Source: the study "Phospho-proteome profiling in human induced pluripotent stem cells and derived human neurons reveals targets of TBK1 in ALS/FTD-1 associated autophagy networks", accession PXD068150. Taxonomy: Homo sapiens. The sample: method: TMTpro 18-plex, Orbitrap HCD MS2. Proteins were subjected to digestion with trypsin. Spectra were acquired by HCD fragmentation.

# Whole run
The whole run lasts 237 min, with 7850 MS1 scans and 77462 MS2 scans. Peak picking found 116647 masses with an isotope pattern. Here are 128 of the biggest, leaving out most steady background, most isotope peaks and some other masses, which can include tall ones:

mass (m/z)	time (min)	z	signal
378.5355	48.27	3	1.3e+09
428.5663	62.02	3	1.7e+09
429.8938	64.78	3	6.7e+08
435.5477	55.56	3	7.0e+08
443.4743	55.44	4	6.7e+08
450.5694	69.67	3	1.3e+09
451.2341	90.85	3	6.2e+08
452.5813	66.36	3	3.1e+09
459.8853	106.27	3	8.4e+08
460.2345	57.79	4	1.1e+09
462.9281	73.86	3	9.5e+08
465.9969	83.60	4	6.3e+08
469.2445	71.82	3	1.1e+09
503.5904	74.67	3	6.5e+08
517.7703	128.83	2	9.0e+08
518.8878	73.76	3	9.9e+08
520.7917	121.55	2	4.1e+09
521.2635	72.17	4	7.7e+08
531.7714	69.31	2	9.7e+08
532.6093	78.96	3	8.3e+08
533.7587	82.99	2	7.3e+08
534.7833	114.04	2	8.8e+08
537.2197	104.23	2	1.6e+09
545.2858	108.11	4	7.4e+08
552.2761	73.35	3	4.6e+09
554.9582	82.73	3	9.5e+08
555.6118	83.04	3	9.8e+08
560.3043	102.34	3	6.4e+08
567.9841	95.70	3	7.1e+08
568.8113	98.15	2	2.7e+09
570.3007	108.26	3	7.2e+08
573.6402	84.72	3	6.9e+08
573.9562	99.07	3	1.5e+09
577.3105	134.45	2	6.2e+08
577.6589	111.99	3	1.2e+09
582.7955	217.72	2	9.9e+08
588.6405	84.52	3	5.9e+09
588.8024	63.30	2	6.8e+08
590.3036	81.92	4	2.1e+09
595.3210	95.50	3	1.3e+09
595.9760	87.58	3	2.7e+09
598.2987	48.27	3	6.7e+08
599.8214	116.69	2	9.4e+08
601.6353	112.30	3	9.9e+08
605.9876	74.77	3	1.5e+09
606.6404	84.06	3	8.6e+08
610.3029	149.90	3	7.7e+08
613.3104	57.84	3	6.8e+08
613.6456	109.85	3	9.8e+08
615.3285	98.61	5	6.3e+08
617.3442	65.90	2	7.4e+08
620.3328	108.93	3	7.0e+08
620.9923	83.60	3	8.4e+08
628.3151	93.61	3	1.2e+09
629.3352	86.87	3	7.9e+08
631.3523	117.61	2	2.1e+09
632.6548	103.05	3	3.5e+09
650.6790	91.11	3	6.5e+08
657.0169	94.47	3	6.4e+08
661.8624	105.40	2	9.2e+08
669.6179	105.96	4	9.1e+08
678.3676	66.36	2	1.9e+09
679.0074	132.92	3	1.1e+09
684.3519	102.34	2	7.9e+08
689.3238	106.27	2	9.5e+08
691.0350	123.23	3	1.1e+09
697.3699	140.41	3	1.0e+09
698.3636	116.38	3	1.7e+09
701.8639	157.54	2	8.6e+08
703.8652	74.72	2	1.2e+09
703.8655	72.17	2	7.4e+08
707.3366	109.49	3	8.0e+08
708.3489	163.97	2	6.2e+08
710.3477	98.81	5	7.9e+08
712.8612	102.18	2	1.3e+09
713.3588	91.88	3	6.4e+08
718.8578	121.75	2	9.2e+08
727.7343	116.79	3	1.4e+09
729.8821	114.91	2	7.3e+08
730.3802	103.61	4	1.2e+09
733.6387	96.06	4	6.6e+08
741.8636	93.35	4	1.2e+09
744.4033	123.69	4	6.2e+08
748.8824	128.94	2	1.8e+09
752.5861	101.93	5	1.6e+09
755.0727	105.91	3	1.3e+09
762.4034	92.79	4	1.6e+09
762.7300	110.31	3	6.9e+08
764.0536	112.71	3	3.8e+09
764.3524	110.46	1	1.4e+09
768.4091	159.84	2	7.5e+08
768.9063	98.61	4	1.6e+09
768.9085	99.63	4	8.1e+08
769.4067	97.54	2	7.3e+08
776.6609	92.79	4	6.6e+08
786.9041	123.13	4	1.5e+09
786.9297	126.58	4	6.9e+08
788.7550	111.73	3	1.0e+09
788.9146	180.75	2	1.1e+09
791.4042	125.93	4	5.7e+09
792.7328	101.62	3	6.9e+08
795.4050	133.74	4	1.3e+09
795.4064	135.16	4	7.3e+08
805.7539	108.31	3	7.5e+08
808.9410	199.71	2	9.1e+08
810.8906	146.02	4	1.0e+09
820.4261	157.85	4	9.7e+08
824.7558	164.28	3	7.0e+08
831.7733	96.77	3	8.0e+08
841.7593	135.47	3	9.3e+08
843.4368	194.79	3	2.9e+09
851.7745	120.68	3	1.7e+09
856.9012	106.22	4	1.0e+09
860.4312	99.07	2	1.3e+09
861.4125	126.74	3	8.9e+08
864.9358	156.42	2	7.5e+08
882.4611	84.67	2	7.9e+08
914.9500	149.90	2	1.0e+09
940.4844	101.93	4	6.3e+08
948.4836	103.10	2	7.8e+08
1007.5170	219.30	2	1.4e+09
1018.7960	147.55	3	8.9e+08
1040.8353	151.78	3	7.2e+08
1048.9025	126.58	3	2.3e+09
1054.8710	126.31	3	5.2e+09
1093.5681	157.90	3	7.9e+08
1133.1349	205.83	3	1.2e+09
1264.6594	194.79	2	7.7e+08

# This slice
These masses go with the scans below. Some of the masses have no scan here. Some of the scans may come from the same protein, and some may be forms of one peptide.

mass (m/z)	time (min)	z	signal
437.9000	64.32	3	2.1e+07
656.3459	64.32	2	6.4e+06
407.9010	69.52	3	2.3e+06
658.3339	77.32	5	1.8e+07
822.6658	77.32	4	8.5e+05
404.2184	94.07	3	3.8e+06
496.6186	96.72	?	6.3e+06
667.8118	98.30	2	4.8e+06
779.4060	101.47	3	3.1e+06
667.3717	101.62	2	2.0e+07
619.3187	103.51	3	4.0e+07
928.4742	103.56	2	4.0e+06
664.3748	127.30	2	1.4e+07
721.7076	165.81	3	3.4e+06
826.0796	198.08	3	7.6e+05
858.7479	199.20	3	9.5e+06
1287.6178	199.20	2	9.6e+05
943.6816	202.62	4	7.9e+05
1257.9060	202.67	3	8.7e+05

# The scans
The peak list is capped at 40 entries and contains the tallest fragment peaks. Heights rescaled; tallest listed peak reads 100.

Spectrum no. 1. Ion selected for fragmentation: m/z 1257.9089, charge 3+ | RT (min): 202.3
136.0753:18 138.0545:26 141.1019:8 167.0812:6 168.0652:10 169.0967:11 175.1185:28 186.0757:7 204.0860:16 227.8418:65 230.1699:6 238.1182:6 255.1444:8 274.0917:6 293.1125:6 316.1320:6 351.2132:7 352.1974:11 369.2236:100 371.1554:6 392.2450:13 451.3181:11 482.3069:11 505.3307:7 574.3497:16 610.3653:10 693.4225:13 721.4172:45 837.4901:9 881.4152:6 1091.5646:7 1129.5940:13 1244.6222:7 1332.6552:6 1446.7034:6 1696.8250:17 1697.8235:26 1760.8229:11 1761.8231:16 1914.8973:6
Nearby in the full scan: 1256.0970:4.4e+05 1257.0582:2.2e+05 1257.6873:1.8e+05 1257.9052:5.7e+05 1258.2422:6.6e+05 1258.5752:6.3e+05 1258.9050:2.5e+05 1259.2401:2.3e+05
Candidate: (+304.21)-SIS(+79.97)FPSADTSDYENIPAM(+15.99)NSDYENIQIPPR (0.85)
Identified fragments: 136.08 = Imm-Y | 141.10 = int. PA-CO | 169.10 = int. PA | 175.12 = y1+ | 255.14 = y2-NH3+ | 293.11 = int. YE | 316.13 = int. PAM(+15.99) | 351.21 = y3-H2O+ | 352.20 = y3-NH3+ | 369.22 = y3+ | 371.16 = int. PSAD | 392.25 = b1+ | 482.31 = y4+ | 505.33 = b2+ | 574.35 = b3-H3PO4+ | 610.37 = y5+ | 721.42 = b4-H3PO4+ | 837.49 = y7+ | 1091.56 = b8-H3PO4+ | 1129.59 = y9+ | 1244.62 = y10+ | 1696.83 = y15-CH4SO+ | 1697.82 = y15-CH4SO+ 13C | 1760.82 = y15+ | 1761.82 = y15+ 13C

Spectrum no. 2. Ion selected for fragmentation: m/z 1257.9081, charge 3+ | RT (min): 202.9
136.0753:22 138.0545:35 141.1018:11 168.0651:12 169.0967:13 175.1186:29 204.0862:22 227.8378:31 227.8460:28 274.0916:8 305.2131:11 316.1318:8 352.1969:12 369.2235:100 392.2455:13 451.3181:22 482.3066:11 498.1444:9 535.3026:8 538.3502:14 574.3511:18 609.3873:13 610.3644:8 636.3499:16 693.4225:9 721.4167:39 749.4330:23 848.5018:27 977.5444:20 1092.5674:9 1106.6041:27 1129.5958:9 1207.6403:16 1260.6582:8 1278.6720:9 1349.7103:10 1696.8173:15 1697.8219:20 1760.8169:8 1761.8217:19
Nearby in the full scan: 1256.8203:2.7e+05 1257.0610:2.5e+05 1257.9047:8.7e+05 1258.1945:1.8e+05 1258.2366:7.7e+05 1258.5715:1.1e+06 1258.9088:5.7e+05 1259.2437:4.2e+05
The same precursor as scan 1. Recurring here: scan 1's b1+, y1+, y3+, y4+, y5+, y9+ and y15+.
Candidate: (+304.21)-SIS(+79.97)FPSADTSDYENIPAM(+15.99)NSDYENIQIPPR (0.85)
Identified fragments: 136.08 = Imm-Y | 175.12 = y1+ | 305.21 = tag ion | 316.13 = int. PAM(+15.99) | 352.20 = y3-NH3+ | 369.22 = y3+ | 392.25 = b1+ | 482.31 = y4+ | 574.35 = b3-H3PO4+ | 610.36 = y5+ | 721.42 = b4-H3PO4+ | 1129.60 = y9+ | 1696.82 = y15-CH4SO+ | 1697.82 = y15-CH4SO+ 13C | 1760.82 = y15+

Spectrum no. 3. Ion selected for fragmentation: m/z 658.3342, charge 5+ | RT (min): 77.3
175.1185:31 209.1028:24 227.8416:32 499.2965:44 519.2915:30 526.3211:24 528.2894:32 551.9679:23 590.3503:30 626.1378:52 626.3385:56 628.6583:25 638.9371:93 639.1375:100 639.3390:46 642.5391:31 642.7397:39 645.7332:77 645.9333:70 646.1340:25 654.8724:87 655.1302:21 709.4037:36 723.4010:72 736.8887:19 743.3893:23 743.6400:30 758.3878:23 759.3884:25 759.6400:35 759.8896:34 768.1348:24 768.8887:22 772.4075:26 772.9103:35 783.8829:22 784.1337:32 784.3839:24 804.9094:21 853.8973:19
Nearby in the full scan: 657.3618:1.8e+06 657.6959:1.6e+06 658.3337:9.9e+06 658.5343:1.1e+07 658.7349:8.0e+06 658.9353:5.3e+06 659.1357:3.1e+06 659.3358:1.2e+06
Candidate: (+304.21)-AK(+304.21)NEQEHHAGGDS(+79.97)QK(+304.21)DIM(+15.99)QR (0.90)
Identified fragments: 175.12 = y1+ | 499.30 = y4-CH4SO+ | 526.32 = b4++ | 528.29 = b8+++ | 551.97 = b9+++ | 590.35 = b5++ | 654.87 = b6++ | 723.40 = b7++ | 768.89 = y11-H3PO4++

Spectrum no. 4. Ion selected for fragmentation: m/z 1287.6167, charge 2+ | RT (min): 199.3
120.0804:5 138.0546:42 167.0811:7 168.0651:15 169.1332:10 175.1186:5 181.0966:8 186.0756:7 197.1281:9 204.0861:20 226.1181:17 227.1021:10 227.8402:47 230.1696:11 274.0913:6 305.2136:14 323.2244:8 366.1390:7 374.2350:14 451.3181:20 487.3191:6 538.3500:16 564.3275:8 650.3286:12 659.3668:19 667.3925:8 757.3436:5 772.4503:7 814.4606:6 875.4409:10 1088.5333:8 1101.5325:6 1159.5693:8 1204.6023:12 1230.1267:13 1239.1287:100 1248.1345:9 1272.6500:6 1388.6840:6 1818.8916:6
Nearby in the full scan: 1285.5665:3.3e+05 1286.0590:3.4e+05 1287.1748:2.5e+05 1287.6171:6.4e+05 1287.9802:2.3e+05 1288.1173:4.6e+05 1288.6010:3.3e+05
Candidate: (+304.21)-S(+79.97)LGDLTSEDIAC(+57.02)NFESK(+304.21) (0.99)
Identified fragments: 120.08 = Imm-F | 305.21 = tag ion | 451.32 = y1+ | 487.32 = b2-H3PO4+ | 538.35 = y2+ | 659.37 = b4-H3PO4+ | 667.39 = y3+ | 757.34 = b4+ | 772.45 = b5-H3PO4+ | 814.46 = y4+ | 1088.53 = y6+ | 1159.57 = y7+ | 1204.60 = b9-H3PO4+ | 1272.65 = y8+

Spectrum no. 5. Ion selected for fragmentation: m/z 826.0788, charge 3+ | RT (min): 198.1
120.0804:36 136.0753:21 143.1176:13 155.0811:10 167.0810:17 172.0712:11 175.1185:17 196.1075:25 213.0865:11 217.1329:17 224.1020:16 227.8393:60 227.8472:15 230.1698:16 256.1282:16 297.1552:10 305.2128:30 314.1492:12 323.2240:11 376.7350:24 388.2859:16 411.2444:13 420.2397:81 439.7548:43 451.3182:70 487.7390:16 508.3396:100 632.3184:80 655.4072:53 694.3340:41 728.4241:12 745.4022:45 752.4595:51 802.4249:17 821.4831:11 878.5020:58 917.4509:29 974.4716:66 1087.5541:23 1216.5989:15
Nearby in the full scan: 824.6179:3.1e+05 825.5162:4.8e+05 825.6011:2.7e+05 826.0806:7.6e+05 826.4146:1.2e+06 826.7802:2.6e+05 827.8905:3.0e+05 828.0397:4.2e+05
Candidate: (+304.21)-DPDLGDGLENGLGS(+79.97)PFGK(+304.21) (0.99)
Identified fragments: 120.08 = Imm-F | 172.07 = int. NG | 213.09 = int. PD | 305.21 = tag ion | 376.74 = y4++ | 411.24 = y5-H3PO4++ | 420.24 = b1+ | 439.75 = y6-H3PO4++ | 451.32 = y1+ | 508.34 = y2+ | 632.32 = b3+ | 655.41 = y3+ | 745.40 = b4+ | 752.46 = y4+ | 802.42 = b5+ | 821.48 = y5-H3PO4+ | 878.50 = y6-H3PO4+ | 917.45 = b6+ | 974.47 = b7+ | 1087.55 = b8+ | 1216.60 = b9+

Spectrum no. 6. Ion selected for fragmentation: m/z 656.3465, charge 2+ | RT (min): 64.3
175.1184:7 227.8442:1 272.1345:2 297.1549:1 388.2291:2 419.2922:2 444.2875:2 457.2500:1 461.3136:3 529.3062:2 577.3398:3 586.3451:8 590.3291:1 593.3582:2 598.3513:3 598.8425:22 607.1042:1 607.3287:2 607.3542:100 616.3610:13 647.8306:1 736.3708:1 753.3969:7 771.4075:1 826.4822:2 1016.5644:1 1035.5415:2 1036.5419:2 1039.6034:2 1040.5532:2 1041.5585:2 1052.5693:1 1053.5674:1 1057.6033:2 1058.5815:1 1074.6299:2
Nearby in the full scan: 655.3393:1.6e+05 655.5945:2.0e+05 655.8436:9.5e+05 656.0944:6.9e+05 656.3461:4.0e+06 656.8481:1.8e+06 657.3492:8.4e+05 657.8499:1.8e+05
Candidate: (+304.21)-RPAQS(+79.97)VNR (0.99)
Identified fragments: 175.12 = y1+ | 272.13 = y2-NH3+ | 297.15 = int. PAQ | 388.23 = y3+ | 457.25 = y4-H3PO4+ | 461.31 = b1+ | 607.35 = prec-H3PO4++ | 647.83 = prec-NH3++ | 753.40 = y7-H3PO4+ | 826.48 = b5-H3PO4+ | 1039.60 = b7-H3PO4+

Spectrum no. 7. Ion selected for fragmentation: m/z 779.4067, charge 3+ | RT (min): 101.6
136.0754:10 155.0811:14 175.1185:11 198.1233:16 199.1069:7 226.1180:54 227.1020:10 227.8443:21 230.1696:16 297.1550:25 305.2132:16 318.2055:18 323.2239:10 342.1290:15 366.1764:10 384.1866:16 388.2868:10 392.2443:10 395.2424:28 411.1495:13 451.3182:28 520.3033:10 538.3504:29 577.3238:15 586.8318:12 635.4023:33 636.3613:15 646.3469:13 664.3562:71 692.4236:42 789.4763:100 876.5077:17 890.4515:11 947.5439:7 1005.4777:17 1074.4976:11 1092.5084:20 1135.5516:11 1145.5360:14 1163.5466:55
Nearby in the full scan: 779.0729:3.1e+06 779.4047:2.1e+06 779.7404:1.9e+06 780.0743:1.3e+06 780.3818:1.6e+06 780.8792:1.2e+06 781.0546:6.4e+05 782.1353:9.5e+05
Candidate: (+304.21)-SQGSPEDSAPQASPGPSK(+304.21) at M+1 (0.99)
Identified fragments: 155.08 = int. PG | 198.12 = int. PQ-CO | 199.11 = int. PE-CO | 226.12 = int. PQ | 227.10 = int. PE | 297.16 = int. APQ | 305.21 = tag ion | 318.21 = y3++ | 342.13 = int. PED | 384.19 = int. SAPQ | 392.24 = b1+ | 395.24 = y5++ | 451.32 = y1+ | 520.30 = b2+ | 538.35 = y2+ | 577.32 = b3+ | 586.83 = y9++ | 635.40 = y3+ | 636.36 = a4+ | 646.35 = b4-H2O+ | 664.36 = b4+ | 692.42 = y4+ | 789.48 = y5+ | 876.51 = y6+ | 890.45 = b6+ | 947.54 = y7+ | 1005.48 = b7+ | 1074.50 = b8-H2O+ | 1092.51 = b8+ | 1135.55 = a9+ | 1145.54 = b9-H2O+ | 1163.55 = b9+

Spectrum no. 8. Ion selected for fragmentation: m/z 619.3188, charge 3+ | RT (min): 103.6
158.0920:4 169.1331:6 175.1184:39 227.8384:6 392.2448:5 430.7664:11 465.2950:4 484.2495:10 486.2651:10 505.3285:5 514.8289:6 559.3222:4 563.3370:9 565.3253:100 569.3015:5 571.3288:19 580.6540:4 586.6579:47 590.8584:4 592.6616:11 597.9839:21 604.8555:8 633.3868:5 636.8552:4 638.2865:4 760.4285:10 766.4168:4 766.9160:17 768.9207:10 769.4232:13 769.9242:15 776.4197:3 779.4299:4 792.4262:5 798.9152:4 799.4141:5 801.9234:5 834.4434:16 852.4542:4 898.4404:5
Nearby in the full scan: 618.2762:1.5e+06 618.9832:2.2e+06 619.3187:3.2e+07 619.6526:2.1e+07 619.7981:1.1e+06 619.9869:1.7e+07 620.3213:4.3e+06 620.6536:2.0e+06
Candidate: (+304.21)-SLQARPVS(+79.97)M(+15.99)PVDR (0.99)
Identified fragments: 158.09 = y1-NH3+ | 175.12 = y1+ | 392.24 = b1+ | 430.77 = b5++ | 486.27 = y4+ | 505.33 = b2+ | 563.34 = b8-H3PO4++ | 569.30 = y5-CH4SO+ | 586.66 = prec-H3PO4+++ | 597.98 = prec-CH4SO+++ | 633.39 = b3+ | 636.86 = b9-H3PO4++ | 792.43 = b12-H3PO4++ | 898.44 = y8-H3PO4+

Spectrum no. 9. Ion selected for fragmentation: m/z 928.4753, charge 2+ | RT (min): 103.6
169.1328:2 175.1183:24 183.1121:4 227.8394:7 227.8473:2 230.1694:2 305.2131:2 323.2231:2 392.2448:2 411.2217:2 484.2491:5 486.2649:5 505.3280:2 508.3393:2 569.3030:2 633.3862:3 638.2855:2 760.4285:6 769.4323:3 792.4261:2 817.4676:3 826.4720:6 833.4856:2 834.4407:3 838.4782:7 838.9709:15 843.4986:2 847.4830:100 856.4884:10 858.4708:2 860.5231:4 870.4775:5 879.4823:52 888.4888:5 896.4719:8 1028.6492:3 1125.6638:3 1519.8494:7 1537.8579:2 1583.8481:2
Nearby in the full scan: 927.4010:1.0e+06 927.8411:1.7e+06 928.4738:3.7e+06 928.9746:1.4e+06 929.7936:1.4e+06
Same neutral mass as scan 8, at another charge and at about the same time. Recurring here: scan 8's b1+, b2+, b3+, y1+ and y4+.
Candidate: (+304.21)-SLQARPVS(+79.97)M(+15.99)PVDR (0.99)
Identified fragments: 175.12 = y1+ | 305.21 = tag ion | 392.24 = b1+ | 486.26 = y4+ | 505.33 = b2+ | 569.30 = y5-CH4SO+ | 633.39 = b3+ | 792.43 = b12-H3PO4++ | 843.50 = b5-NH3+ | 860.52 = b5+ | 879.48 = prec-H3PO4++ | 896.47 = prec-CH4SO++ | 1125.66 = b8-H3PO4+ | 1583.85 = b12-H3PO4+

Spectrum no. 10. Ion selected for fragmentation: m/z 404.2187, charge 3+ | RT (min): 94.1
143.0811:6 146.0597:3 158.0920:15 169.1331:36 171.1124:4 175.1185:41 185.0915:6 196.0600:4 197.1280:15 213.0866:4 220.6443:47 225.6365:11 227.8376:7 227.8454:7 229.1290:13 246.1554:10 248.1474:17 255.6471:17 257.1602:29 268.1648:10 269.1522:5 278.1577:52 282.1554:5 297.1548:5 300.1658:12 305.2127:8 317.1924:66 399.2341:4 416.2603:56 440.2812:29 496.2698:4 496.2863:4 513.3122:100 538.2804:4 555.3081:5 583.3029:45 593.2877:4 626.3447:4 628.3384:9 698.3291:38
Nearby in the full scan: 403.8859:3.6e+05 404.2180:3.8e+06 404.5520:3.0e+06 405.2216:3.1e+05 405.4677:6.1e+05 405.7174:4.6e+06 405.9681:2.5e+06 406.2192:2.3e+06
Candidate: (+304.21)-DYDPVAAR (0.99)
Identified fragments: 143.08 = int. AA | 158.09 = y1-NH3+ | 169.13 = int. PV-CO | 171.11 = int. VA | 175.12 = y1+ | 185.09 = int. DP-CO | 197.13 = int. PV | 213.09 = int. DP | 229.13 = y2-NH3+ | 246.16 = y2+ | 257.16 = y5++ | 268.16 = int. PVA | 300.17 = y3-NH3+ | 305.21 = tag ion | 317.19 = y3+ | 399.23 = y4-NH3+ | 416.26 = y4+ | 496.29 = y5-NH3+ | 513.31 = y5+ | 555.31 = a2+ | 583.30 = b2+ | 628.34 = y6+ | 698.33 = b3+

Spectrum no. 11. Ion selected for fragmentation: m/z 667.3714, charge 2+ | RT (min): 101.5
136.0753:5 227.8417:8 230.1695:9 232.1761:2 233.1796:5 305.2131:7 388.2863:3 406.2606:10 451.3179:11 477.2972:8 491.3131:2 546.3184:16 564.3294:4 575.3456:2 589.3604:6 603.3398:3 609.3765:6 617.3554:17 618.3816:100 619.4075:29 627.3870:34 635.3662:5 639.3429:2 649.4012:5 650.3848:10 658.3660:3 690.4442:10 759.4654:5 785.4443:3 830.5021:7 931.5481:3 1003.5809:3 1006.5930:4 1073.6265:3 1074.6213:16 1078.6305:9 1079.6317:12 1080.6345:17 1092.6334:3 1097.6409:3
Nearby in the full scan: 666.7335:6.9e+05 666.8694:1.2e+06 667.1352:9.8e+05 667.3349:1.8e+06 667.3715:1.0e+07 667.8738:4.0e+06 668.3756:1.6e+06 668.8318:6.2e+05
Candidate: (+304.21)-TAS(+79.97)APAK(+304.21) (0.90)
Identified fragments: 305.21 = tag ion | 406.26 = b1+ | 451.32 = y1+ | 477.30 = b2+ | 546.32 = b3-H3PO4+ | 617.36 = b4-H3PO4+ | 618.38 = prec-H3PO4++ | 619.41 = y3+ | 658.37 = prec-H2O++ | 690.44 = y4+ | 759.47 = y5-H3PO4+ | 785.44 = b6-H3PO4+ | 830.50 = y6-H3PO4+

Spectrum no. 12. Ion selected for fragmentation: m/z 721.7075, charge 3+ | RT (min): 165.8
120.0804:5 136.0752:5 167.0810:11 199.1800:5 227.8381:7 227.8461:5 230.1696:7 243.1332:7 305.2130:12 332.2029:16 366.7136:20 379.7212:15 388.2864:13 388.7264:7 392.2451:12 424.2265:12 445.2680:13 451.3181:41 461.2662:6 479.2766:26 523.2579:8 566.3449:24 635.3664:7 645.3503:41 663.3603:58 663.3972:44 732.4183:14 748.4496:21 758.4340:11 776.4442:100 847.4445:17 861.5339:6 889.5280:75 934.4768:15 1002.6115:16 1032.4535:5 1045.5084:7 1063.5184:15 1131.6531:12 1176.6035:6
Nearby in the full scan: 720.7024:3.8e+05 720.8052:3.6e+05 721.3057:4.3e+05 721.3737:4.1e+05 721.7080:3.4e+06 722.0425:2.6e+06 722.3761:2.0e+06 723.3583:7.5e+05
Candidate: (+304.21)-SSPSLLIESDS(+79.97)PDK(+304.21) (0.99)
Identified fragments: 243.13 = int. IE | 305.21 = tag ion | 332.20 = y3++ | 366.71 = y4-H3PO4++ | 392.25 = b1+ | 424.23 = y5-H3PO4++ | 451.32 = y1+ | 461.27 = b2-H2O+ | 479.28 = b2+ | 566.34 = y2+ | 635.37 = a4+ | 645.35 = b4-H2O+ | 663.36 = b4+ | 663.40 = y3+ | 732.42 = y4-H3PO4+ | 748.45 = a5+ | 758.43 = b5-H2O+ | 776.44 = b5+ | 847.44 = y5-H3PO4+ | 861.53 = a6+ | 889.53 = b6+ | 934.48 = y6-H3PO4+ | 1002.61 = b7+ | 1032.45 = y6+ | 1063.52 = y7-H3PO4+ | 1131.65 = b8+ | 1176.60 = y8-H3PO4+

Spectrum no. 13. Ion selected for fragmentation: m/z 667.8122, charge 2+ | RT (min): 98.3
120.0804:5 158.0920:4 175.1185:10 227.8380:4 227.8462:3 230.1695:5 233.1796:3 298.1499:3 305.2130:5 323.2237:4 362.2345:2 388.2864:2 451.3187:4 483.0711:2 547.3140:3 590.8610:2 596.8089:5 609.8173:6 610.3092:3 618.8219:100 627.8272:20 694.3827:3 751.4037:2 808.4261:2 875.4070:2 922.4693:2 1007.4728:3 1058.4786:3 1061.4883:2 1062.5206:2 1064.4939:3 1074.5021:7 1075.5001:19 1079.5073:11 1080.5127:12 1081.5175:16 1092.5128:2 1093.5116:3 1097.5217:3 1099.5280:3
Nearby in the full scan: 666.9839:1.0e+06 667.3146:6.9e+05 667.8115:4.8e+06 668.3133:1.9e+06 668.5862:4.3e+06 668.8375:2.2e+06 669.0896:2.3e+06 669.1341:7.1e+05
Candidate: (+304.21)-GAGGFGGGGGT(+79.97)R (0.99)
Identified fragments: 120.08 = Imm-F | 158.09 = y1-NH3+ | 175.12 = y1+ | 305.21 = tag ion | 362.23 = b1+ | 547.31 = b4+ | 618.82 = prec-H3PO4++ | 694.38 = b5+ | 751.40 = b6+ | 808.43 = b7+ | 875.41 = y11-H3PO4+ | 922.47 = b9+ | 1062.52 = b11-H3PO4+

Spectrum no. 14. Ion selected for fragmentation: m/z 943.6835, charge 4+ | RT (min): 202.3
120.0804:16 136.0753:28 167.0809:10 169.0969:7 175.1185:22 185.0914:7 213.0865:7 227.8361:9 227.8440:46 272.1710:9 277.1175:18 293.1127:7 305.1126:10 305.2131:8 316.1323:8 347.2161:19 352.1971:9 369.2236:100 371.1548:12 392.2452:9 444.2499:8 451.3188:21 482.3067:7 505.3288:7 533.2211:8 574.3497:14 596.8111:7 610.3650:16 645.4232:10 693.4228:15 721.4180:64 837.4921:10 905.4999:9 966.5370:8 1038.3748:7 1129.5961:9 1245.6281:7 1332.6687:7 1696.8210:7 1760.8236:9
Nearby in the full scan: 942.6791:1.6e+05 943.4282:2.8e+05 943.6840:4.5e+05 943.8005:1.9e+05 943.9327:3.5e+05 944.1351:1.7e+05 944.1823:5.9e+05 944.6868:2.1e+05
The same neutral mass as scan 1, at another charge and at about the same time. Recurring here: scan 1's b2+, y1+, y3+, y4+, y5+, y7+, y9+ and y15+.
Candidate: (+304.21)-SIS(+79.97)FPSADTSDYENIPAM(+15.99)NSDYENIQIPPR (0.85)
Identified fragments: 120.08 = Imm-F | 136.08 = Imm-Y | 167.08 = int. PS-H2O | 169.10 = int. PA | 175.12 = y1+ | 185.09 = int. PS | 272.17 = y2+ | 293.11 = int. YE | 305.21 = tag ion | 316.13 = int. PAM(+15.99) | 352.20 = y3-NH3+ | 369.22 = y3+ | 371.15 = int. PSAD | 392.25 = b1+ | 482.31 = y4+ | 505.33 = b2+ | 574.35 = b3-H3PO4+ | 610.37 = y5+ | 721.42 = b4-H3PO4+ | 837.49 = y7+ | 905.50 = b6-H3PO4+ | 966.54 = y8+ | 1129.60 = y9+ | 1696.82 = y15-CH4SO+ | 1760.82 = y15+

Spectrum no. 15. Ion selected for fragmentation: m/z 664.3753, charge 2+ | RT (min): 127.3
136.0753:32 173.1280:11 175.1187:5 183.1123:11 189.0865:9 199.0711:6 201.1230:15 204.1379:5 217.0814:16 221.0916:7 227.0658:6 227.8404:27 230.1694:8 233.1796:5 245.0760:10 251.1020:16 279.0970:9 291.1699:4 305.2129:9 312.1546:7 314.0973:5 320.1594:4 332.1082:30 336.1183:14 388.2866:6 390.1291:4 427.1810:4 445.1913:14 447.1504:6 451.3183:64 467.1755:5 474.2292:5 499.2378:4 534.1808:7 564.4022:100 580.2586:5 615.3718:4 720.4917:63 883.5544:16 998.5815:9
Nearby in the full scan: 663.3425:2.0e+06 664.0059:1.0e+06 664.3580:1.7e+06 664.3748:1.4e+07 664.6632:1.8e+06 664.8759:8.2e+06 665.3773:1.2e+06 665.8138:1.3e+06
Candidate: LSEDYGVLK(+304.21) (0.99)
Identified fragments: 136.08 = Imm-Y | 173.13 = a2+ | 183.11 = b2-H2O+ | 189.09 = int. SE-CO | 199.07 = int. SE-H2O | 201.12 = b2+ | 217.08 = int. SE | 221.09 = int. YG | 227.07 = int. ED-H2O | 245.08 = int. ED | 251.10 = int. DY-CO | 279.10 = int. DY | 305.21 = tag ion | 312.15 = b3-H2O+ | 314.10 = int. SED-H2O | 320.16 = int. YGV | 332.11 = int. SED | 336.12 = int. DYG | 427.18 = b4-H2O+ | 445.19 = b4+ | 451.32 = y1+ | 564.40 = y2+ | 720.49 = y4+ | 883.55 = y5+ | 998.58 = y6+

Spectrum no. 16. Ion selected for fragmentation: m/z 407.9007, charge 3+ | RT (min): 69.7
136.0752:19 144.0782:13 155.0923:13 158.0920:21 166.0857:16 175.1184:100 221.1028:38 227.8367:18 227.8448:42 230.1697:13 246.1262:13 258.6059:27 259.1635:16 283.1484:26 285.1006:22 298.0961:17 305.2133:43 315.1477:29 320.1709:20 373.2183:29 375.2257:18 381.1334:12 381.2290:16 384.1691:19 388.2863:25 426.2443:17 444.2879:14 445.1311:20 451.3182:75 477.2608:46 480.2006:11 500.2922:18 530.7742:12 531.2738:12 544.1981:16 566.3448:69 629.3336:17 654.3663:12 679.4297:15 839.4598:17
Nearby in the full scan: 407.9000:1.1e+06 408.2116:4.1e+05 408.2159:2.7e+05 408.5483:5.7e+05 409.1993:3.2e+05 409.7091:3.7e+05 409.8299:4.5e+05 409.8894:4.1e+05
Candidate: (+304.21)-GDVESVRR (0.55)
Identified fragments: 158.09 = y1-NH3+ | 175.12 = y1+ | 259.16 = y4++ | 305.21 = tag ion | 373.22 = y6++ | 477.26 = b2+ | 500.29 = y4-NH3+ | 629.33 = y5-NH3+

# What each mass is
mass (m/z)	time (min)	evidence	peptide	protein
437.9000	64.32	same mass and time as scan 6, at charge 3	(+304.21)-RPAQS(+79.97)VNR	ALYREF
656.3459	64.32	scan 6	(+304.21)-RPAQS(+79.97)VNR	ALYREF
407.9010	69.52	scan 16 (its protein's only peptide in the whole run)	(+304.21)-GDVESVRR (uncertain)	DHX33, if the peptide is right (rests on one peptide)
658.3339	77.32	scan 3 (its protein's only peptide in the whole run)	(+304.21)-AK(+304.21)NEQEHHAGGDS(+79.97)QK(+304.21)DIM(+15.99)QR	GALNT7 (rests on one peptide)
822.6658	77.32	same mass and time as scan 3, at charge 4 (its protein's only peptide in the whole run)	(+304.21)-AK(+304.21)NEQEHHAGGDS(+79.97)QK(+304.21)DIM(+15.99)QR	GALNT7 (rests on one peptide)
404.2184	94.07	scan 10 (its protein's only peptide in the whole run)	(+304.21)-DYDPVAAR	MAPRE1 (rests on one peptide)
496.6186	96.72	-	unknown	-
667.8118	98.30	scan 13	(+304.21)-GAGGFGGGGGT(+79.97)R	ALYREF
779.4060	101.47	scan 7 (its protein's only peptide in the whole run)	(+304.21)-SQGSPEDSAPQASPGPSK(+304.21) at M+1	GMIP (rests on one peptide)
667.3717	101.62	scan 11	(+304.21)-TAS(+79.97)APAK(+304.21)	PLCH1
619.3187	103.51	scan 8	(+304.21)-SLQARPVS(+79.97)M(+15.99)PVDR	PLCH1
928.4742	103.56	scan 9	(+304.21)-SLQARPVS(+79.97)M(+15.99)PVDR	PLCH1
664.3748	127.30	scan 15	LSEDYGVLK(+304.21)	PRDX2
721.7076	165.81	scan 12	(+304.21)-SSPSLLIESDS(+79.97)PDK(+304.21)	FGD5
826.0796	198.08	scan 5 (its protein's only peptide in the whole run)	(+304.21)-DPDLGDGLENGLGS(+79.97)PFGK(+304.21)	GMIP (rests on one peptide)
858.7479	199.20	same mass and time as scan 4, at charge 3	(+304.21)-S(+79.97)LGDLTSEDIAC(+57.02)NFESK(+304.21)	PLCH1
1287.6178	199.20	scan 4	(+304.21)-S(+79.97)LGDLTSEDIAC(+57.02)NFESK(+304.21)	PLCH1
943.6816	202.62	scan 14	(+304.21)-SIS(+79.97)FPSADTSDYENIPAM(+15.99)NSDYENIQIPPR	FGD5
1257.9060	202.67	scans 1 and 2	(+304.21)-SIS(+79.97)FPSADTSDYENIPAM(+15.99)NSDYENIQIPPR	FGD5

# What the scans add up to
- Scans 1, 2, 12 and 14: 2 peptides of FYVE, RhoGEF and PH domain-containing protein 5 (FGD5, Q6ZNL6). These scans cover residues 632-645 and 763-792 of its 1462 residues.
- Scans 4, 8, 9 and 11: 3 peptides of 1-phosphatidylinositol 4,5-bisphosphate phosphodiesterase eta-1 (PLCH1, Q4KWH8). These scans cover residues 921-927, 963-975 and 1494-1510 of its 1693 residues.
- Scans 5 and 7: 2 peptides of GEM-interacting protein (GMIP, Q9P107). These scans cover residues 231-248 and 467-484 of its 970 residues.
- Scans 6 and 13: 2 peptides of THO complex subunit 4 (ALYREF, Q86V81). These scans cover residues 190-197 and 205-216 of its 257 residues.